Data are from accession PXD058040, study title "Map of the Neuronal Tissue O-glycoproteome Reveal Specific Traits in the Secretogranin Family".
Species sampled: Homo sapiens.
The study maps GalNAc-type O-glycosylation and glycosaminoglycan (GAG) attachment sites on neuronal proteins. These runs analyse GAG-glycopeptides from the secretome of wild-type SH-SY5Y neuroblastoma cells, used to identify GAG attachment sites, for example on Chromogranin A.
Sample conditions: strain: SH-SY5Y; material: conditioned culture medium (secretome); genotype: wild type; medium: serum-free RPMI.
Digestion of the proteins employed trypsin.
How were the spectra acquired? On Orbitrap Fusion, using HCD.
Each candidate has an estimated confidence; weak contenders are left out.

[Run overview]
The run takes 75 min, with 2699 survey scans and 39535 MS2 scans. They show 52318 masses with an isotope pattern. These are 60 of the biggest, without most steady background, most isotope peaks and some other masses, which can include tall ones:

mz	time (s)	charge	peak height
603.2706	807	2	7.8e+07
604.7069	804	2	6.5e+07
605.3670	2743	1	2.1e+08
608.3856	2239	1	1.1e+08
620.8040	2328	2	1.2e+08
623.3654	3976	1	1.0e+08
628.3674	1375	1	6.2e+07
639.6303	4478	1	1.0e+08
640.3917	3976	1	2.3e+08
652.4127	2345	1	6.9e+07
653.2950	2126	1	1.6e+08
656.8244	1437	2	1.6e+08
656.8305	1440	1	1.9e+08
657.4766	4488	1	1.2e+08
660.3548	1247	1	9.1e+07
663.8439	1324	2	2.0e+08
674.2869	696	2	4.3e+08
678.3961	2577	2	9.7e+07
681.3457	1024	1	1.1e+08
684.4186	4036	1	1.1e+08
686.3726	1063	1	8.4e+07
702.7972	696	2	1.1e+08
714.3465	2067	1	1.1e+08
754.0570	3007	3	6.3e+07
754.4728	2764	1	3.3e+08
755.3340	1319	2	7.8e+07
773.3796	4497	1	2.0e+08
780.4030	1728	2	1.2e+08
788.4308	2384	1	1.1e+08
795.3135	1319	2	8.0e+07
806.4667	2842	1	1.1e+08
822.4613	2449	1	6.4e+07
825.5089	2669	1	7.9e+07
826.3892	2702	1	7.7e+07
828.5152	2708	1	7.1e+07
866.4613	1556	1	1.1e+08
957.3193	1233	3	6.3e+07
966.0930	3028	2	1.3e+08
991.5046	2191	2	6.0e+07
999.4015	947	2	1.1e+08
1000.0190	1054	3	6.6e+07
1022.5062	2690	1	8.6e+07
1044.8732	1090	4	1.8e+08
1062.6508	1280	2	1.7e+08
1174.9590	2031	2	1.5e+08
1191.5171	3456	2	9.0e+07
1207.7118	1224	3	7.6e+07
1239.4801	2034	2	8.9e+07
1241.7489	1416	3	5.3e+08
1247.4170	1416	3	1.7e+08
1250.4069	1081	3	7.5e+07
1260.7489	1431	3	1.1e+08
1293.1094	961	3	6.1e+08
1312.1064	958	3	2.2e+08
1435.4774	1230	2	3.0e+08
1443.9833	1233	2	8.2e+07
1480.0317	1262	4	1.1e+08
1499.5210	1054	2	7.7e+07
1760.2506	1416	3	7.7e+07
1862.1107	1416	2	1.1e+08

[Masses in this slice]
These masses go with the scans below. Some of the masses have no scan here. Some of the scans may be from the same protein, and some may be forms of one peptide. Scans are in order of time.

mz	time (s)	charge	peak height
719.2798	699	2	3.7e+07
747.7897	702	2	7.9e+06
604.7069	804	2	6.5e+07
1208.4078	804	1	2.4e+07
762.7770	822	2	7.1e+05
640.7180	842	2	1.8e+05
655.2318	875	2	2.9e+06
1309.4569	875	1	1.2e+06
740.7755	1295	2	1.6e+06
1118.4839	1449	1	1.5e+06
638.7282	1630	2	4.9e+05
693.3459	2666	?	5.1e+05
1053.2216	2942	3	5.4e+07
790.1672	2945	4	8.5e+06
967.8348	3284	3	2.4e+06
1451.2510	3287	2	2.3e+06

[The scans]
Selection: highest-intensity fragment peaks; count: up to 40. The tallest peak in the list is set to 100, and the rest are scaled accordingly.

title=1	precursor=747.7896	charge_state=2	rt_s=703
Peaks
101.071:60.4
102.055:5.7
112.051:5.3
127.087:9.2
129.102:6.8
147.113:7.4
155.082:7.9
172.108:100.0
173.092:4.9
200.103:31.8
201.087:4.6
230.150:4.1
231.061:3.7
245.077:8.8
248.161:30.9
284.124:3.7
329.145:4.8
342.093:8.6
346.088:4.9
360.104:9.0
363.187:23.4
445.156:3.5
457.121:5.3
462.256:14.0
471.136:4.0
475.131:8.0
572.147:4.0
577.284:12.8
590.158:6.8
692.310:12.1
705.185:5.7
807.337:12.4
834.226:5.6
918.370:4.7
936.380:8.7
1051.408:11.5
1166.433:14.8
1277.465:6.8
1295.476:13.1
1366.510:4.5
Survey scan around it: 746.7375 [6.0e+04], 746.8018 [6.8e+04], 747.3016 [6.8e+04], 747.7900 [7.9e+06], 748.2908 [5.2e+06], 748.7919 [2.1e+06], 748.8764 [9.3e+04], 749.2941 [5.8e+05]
Labelled peaks:
147.113  y1 +K
248.161  y2 +T
363.187  y3 +D
462.256  y4 +V
577.284  y5 +D
692.310  y6 +D
807.337  y7 +D
936.380  y8 +E
1051.408  y9 +D
1166.433  y10 +D
1295.476  y11 +E
1366.510  y12 +A
200.103  b2 +(+57.02)-AA
329.145  b3 +E
129.102  y1-18
230.150  y2-18
918.370  y8-18
1277.465  y11-18
101.071  a1
172.108  a2
173.092  internal AE-28
201.087  internal AE
231.061  internal DD
245.077  internal ED
342.093  internal EDD-18
346.088  internal DDD
360.104  internal EDD
445.156  internal DDDV
475.131  internal DDED
102.055  imm(E)
Best match: (+57.02)-AAEDDEDDDVDTK
Chance of being right: 85%
From: Prothymosin alpha (PTMA, P06454)

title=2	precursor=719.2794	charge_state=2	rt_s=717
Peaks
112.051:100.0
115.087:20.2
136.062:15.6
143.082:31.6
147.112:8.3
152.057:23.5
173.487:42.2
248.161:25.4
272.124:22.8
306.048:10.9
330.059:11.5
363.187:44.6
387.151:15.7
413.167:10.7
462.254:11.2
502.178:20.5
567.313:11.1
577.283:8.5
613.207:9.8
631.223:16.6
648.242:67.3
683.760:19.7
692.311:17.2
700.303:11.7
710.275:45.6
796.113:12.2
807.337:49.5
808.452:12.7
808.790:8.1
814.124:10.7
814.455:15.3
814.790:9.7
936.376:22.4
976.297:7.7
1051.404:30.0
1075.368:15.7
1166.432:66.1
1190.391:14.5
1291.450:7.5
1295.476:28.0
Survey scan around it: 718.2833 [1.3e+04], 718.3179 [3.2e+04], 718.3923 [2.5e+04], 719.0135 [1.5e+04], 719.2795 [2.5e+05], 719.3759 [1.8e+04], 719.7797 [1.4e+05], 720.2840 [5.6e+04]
Relative to scan 1, the neutral mass is about 57.02 Da lighter. The peaks in common include scan 1's y4, y5, y6, y7, y8, y9, y10 and y11. Shifted by that mass: scan 1's b2 to 143.082, b3 to 272.124.
Labelled peaks:
147.112  y1 +K
248.161  y2 +T
363.187  y3 +D
462.254  y4 +V
577.283  y5 +D
692.311  y6 +D
807.337  y7 +D
936.376  y8 +E
1051.404  y9 +D
1166.432  y10 +D
1295.476  y11 +E
648.242  y11(2+)
683.760  y12(2+) +A
143.082  b2 +AA
272.124  b3 +E
387.151  b4 +D
502.178  b5 +D
631.223  b6 +E
976.297  b9 +DDD
1075.368  b10 +V
1190.391  b11 +D
1291.450  b12 +T
613.207  b6-18
115.087  a2
710.275  precursor-18(2+)
Best match: AAEDDEDDDVDTK
Chance of being right: 99%
From: Prothymosin alpha (PTMA, P06454)

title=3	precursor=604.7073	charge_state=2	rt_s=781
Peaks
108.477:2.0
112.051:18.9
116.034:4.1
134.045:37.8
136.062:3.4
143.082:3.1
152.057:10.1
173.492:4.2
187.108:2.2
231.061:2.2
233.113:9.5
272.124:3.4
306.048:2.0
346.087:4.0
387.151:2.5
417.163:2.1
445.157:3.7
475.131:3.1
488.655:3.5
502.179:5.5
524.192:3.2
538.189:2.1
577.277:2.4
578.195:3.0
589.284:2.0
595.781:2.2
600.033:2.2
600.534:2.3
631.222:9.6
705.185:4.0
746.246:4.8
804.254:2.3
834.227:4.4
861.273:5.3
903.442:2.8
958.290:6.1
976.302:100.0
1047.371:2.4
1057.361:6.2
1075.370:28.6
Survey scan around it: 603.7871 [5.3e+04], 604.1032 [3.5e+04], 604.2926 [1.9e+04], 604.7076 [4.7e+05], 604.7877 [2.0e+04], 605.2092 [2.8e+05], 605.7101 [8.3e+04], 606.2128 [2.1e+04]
Relative to scan 2, this peptide measures about 229.14 Da lighter. Recurring here: scan 2's b2, b3, b4, b5, b6, b9 and b10. Shifted by that mass: that scan's y3 to 134.045 (y1 here), y4 to 233.113 (y2 here), y7 to 578.195 (y5 here).
Labelled peaks:
134.045  y1 +D
233.113  y2 +V
578.195  y5 +DDD
143.082  b2 +AA
272.124  b3 +E
387.151  b4 +D
502.179  b5 +D
631.222  b6 +E
746.246  b7 +D
861.273  b8 +D
976.302  b9 +D
1075.370  b10 +V
116.034  y1-18
445.157  y4-18
804.254  y7-18
958.290  b9-18
1057.361  b10-18
1047.371  a10
231.061  internal DD
346.087  internal DDD
475.131  internal DDED
Best match: AAEDDEDDDVD
Chance of being right: 99%
From: Prothymosin alpha (PTMA, P06454)

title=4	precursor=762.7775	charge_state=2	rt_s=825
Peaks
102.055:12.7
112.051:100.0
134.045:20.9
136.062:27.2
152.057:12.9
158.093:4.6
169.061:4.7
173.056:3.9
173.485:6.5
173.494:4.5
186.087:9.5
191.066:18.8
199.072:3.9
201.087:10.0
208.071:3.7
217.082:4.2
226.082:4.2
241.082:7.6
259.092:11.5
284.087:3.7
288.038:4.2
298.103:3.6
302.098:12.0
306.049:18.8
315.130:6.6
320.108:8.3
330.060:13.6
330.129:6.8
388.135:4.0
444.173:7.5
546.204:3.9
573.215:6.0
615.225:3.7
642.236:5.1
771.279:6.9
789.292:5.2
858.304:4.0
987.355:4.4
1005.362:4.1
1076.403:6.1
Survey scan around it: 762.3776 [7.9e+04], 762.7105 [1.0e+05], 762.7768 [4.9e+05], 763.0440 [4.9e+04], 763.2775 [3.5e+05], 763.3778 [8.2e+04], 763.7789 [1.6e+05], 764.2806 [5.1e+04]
Labelled peaks:
134.045  y1 +D
191.066  y2 +G
320.108  y3 +E
186.087  b2 +NA
315.130  b3 +E
444.173  b4 +E
573.215  b5 +E
789.292  b7 +SE
1005.362  b9 +SE
1076.403  b10 +A
173.056  y2-18
302.098  y3-18
169.061  b2-17
298.103  b3-17
642.236  b6-18
771.279  b7-18
858.304  b8-18
987.355  b9-18
158.093  a2
330.129  internal AEE
388.135  internal EEE
102.055  imm(E)
Best match: NAEEESESEAEEGD
Chance of being right: 99%
From: eIF5-mimic protein 2 (BZW1, Q7L1Q6)

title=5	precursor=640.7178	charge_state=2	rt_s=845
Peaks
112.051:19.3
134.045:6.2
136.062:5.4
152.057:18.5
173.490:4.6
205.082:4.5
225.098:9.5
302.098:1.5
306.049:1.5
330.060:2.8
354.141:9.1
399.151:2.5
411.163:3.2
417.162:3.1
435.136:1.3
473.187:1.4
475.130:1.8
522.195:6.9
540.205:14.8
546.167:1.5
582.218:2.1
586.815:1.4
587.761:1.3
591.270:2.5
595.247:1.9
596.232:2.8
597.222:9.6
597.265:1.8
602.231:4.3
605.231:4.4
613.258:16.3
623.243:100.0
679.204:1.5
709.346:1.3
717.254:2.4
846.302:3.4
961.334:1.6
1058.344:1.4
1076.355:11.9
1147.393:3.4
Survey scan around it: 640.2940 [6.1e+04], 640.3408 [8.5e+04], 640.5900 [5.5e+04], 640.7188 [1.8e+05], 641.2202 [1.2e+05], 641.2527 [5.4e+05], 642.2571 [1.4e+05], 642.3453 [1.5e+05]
Labelled peaks:
134.045  y1 +D
205.082  y2 +A
435.136  y4 +DD
679.204  y6 +DE
473.187  b4
602.231  b5 +E
717.254  b6 +D
846.302  b7 +E
961.334  b8 +D
1076.355  b9 +D
1147.393  b10 +A
302.098  y3-18
546.167  y5-18
1058.344  b9-18
Best match: LDEDEDEDDAD
Chance of being right: 99%
From: Zinc finger Ran-binding domain-containing protein 2 (ZRANB2, O95218)

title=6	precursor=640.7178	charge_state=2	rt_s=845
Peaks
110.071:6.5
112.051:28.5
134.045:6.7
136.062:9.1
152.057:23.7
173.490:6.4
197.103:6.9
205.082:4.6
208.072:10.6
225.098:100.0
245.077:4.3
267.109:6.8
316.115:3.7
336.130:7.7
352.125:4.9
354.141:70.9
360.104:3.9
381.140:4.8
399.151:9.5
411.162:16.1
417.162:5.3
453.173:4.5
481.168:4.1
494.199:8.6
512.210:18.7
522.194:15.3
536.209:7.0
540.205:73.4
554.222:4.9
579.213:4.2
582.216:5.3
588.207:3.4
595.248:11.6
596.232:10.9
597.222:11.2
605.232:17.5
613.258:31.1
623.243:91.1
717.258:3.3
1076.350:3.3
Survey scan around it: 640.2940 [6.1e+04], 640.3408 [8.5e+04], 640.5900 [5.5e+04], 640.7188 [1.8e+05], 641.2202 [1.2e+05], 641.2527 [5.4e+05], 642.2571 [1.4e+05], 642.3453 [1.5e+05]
Same precursor as scan 5 and at about the same time. The peaks in common include scan 5's b6, b9, y1 and y2.
Labelled peaks:
134.045  y1 +D
205.082  y2 +A
717.258  b6
1076.350  b9 +EDD
Best match: LDEDEDEDDAD
Chance of being right: 75%
From: Zinc finger Ran-binding domain-containing protein 2 (ZRANB2, O95218), if the peptide is right

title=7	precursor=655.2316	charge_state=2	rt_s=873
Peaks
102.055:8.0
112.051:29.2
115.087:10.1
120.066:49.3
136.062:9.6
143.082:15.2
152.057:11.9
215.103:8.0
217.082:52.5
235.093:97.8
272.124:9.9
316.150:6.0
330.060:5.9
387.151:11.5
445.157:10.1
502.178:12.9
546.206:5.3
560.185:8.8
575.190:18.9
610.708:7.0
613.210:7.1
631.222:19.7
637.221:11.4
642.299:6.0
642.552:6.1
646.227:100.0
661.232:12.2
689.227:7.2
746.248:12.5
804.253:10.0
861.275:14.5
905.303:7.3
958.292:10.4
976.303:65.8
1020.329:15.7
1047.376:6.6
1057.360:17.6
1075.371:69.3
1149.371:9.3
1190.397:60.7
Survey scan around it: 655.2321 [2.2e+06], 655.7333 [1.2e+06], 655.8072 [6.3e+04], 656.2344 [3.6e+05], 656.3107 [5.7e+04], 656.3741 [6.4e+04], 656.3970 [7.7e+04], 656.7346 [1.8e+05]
Relative to scan 3, the neutral mass is about 101.05 Da heavier. Recurring here: scan 3's b3, b4, b5, b6, b7, b8, b9 and b10. Shifted by that mass: scan 3's y1 to 235.093 (y2 here).
Labelled peaks:
120.066  y1 +T
235.093  y2 +D
143.082  b2 +AA
272.124  b3 +E
387.151  b4 +D
502.178  b5 +D
631.222  b6 +E
746.248  b7 +D
861.275  b8 +D
976.303  b9 +D
1075.371  b10 +V
1190.397  b11 +D
102.055  y1-18
217.082  y2-18
316.150  y3-18
546.206  y5-18
661.232  y6-18
905.303  y8-18
1020.329  y9-18
1149.371  y10-18
613.210  b6-18
958.292  b9-18
1057.360  b10-18
115.087  a2
1047.376  a10
646.227  precursor-18(2+)
215.103  internal DV
445.157  internal DDDV
Best match: AAEDDEDDDVDT
Chance of being right: 99%
From: Prothymosin alpha (PTMA, P06454)

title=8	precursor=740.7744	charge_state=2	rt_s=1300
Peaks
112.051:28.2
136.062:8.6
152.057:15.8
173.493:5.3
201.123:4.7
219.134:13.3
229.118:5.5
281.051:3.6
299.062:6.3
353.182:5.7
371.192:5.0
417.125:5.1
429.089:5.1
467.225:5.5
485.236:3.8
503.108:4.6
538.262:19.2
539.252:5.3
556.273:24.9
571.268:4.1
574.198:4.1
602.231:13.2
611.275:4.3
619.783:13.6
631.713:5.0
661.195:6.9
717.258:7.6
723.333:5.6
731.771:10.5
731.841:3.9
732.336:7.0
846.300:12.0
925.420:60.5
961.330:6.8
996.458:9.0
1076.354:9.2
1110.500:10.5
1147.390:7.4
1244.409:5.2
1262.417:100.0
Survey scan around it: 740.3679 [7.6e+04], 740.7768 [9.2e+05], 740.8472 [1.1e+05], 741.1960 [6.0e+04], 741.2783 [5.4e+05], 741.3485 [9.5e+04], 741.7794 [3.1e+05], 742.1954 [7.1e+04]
Against scan 5, this peptide measures about 200.11 Da heavier. The peaks in common include that scan's b5, b6, b7, b8, b9 and b10.
Labelled peaks:
219.134  y2 +LS
229.118  b2 +LD
602.231  b5 +EDE
717.258  b6 +D
846.300  b7 +E
961.330  b8 +D
1076.354  b9 +D
1147.390  b10 +A
1262.417  b11 +D
1244.409  b11-18
201.123  a2
731.771  precursor-18(2+)
417.125  internal DDAD
Best match: LDEDEDEDDADLS
Chance of being right: 99%
From: Zinc finger Ran-binding domain-containing protein 2 (ZRANB2, O95218)

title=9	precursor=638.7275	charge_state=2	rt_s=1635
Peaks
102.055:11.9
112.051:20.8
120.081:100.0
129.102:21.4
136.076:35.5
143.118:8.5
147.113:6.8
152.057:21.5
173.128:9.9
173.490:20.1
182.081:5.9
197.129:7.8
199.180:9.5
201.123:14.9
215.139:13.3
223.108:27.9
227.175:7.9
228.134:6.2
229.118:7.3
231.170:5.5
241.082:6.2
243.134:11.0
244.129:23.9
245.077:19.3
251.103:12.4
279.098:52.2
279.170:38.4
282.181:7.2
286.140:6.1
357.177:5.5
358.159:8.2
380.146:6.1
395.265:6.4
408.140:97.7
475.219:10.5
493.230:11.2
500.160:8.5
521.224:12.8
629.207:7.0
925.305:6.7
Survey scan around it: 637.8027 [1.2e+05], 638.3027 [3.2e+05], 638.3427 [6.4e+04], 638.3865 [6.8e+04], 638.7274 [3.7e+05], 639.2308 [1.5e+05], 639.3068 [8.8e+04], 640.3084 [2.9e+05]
Labelled peaks:
223.108  y2 +FG
925.305  b8
241.082  b2-18
500.160  b5-18
629.207  b6-18
102.055  a1
408.140  internal EYD
120.081  imm(F)
136.076  imm(Y)
Best match: EESDGEYDEFG
Chance of being right: 60%
From: Zinc finger Ran-binding domain-containing protein 2 (ZRANB2, O95218), if the peptide is right

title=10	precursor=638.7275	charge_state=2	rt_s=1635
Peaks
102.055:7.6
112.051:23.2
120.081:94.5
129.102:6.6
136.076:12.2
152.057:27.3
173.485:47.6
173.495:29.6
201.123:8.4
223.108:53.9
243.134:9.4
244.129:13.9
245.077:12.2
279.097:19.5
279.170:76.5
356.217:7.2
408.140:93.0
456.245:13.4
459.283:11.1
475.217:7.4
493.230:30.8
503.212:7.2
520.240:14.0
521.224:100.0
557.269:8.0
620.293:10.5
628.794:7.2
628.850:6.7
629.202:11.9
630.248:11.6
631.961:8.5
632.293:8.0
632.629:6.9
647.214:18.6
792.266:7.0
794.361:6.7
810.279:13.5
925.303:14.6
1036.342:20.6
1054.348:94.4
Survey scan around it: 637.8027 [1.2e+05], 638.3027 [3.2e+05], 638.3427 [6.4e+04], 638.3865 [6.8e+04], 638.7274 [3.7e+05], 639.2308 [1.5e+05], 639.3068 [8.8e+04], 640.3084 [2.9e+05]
Labelled peaks:
223.108  y2 +FG
630.248  y5 +YDE
647.214  b6
810.279  b7 +Y
925.303  b8 +D
1054.348  b9 +E
629.202  b6-18
792.266  b7-18
1036.342  b9-18
102.055  a1
408.140  internal EYD
120.081  imm(F)
136.076  imm(Y)
Best match: EESDGEYDEFG
Chance of being right: 75%
From: Zinc finger Ran-binding domain-containing protein 2 (ZRANB2, O95218), if the peptide is right

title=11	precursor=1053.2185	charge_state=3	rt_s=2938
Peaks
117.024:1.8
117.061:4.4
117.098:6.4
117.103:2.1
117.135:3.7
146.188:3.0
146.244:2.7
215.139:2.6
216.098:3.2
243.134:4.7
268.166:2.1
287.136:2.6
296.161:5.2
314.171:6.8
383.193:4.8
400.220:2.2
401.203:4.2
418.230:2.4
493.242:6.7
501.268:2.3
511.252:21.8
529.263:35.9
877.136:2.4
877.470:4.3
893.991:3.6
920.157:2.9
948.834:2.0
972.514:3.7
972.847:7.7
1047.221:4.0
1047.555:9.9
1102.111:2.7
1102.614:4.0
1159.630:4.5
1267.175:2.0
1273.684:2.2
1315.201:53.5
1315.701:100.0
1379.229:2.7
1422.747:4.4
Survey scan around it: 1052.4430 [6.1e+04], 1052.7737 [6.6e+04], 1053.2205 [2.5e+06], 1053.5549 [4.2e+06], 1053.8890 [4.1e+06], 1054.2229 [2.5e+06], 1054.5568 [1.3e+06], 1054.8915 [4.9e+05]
Labelled peaks:
1273.684  y11
893.991  y17(2+)
1102.111  y21(2+)
1159.630  y22(2+) +D
1315.201  y25(2+) +PDV
1379.229  y26(2+) +Q
1422.747  y27(2+) +S
948.834  y27(3+)
972.514  y28(3+) +A
243.134  b2 +EL
314.171  b3 +A
401.203  b4 +S
529.263  b5 +Q
296.161  b3-18
383.193  b4-18
511.252  b5-18
215.139  a2
501.268  a5
1047.221  precursor-18(3+)
1047.555  precursor-17(3+)
216.098  internal SQ
287.136  internal ASQ
400.220  internal LASQ
972.847  y28(3+) isotope
1102.614  y21(2+) isotope
1315.701  y25(2+) isotope
Best match: ELASQPDVDGFLVGGASLKPEFVDIINAKQ
Chance of being right: 90%
From: Triosephosphate isomerase (TPI1, P60174)

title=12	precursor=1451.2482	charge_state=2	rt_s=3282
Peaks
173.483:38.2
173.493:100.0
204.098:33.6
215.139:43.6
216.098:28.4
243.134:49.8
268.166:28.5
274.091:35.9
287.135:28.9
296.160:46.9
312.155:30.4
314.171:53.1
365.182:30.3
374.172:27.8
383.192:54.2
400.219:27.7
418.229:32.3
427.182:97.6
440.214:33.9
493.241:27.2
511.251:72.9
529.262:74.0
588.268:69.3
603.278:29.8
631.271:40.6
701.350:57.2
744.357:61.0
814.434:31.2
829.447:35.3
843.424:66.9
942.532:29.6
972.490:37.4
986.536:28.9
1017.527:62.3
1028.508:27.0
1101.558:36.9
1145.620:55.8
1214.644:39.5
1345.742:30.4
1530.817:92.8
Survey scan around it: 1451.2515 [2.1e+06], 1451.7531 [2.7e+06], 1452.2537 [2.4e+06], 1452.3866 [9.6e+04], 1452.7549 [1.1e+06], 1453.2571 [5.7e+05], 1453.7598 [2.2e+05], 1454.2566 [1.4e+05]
Compared with scan 11, the neutral mass is about 256.15 Da lighter. The peaks in common include scan 11's b2, b3 and b5. Shifted by that mass: scan 11's y11 to 1017.527 (y9 here).
Labelled peaks:
204.098  y2 +NA
1017.527  y9
1145.620  y10 +K
1345.742  y12 +SL
1530.817  y15 +GGA
243.134  b2 +EL
314.171  b3 +A
529.262  b5 +SQ
296.160  b3-18
383.192  b4-18
511.251  b5-18
215.139  a2
216.098  internal GAS
287.135  internal ASQ
312.155  internal PDV
374.172  internal PEF
400.219  internal LASQ
427.182  internal PDVD
440.214  internal QPDV
588.268  internal PEFVD
631.271  internal PDVDGF
701.350  internal PEFVDI
Best match: ELASQPDVDGFLVGGASLKPEFVDIINA
Chance of being right: 90%
From: Triosephosphate isomerase (TPI1, P60174)

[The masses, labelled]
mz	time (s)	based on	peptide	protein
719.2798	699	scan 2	AAEDDEDDDVDTK	PTMA
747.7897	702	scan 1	(+57.02)-AAEDDEDDDVDTK	PTMA
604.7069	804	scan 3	AAEDDEDDDVD	PTMA
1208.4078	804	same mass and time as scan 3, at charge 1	AAEDDEDDDVD	PTMA
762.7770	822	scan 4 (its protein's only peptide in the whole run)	NAEEESESEAEEGD	BZW1 (rests on one peptide)
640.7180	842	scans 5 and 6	LDEDEDEDDAD	ZRANB2
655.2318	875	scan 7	AAEDDEDDDVDT	PTMA
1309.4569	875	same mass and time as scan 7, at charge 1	AAEDDEDDDVDT	PTMA
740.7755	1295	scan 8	LDEDEDEDDADLS	ZRANB2
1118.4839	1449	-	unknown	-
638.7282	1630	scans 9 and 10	EESDGEYDEFG (uncertain)	ZRANB2, if the peptide is right
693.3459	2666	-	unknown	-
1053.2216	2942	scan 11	ELASQPDVDGFLVGGASLKPEFVDIINAKQ	TPI1
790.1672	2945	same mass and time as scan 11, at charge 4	ELASQPDVDGFLVGGASLKPEFVDIINAKQ	TPI1
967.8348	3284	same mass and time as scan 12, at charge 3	ELASQPDVDGFLVGGASLKPEFVDIINA	TPI1
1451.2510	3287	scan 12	ELASQPDVDGFLVGGASLKPEFVDIINA	TPI1

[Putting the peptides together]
- Scans 1, 2, 3 and 7: 3 peptides of Prothymosin alpha (PTMA, P06454). These scans cover residues 91-103 of its 111 residues.
- Scans 5 and 8: 2 peptides of Zinc finger Ran-binding domain-containing protein 2 (ZRANB2, O95218). These scans cover residues 169-181 of its 330 residues. Scans 6, 9 and 10 may belong here too.
- Scans 11 and 12: 2 peptides of Triosephosphate isomerase (TPI1, P60174). These scans cover residues 220-249 of its 249 residues.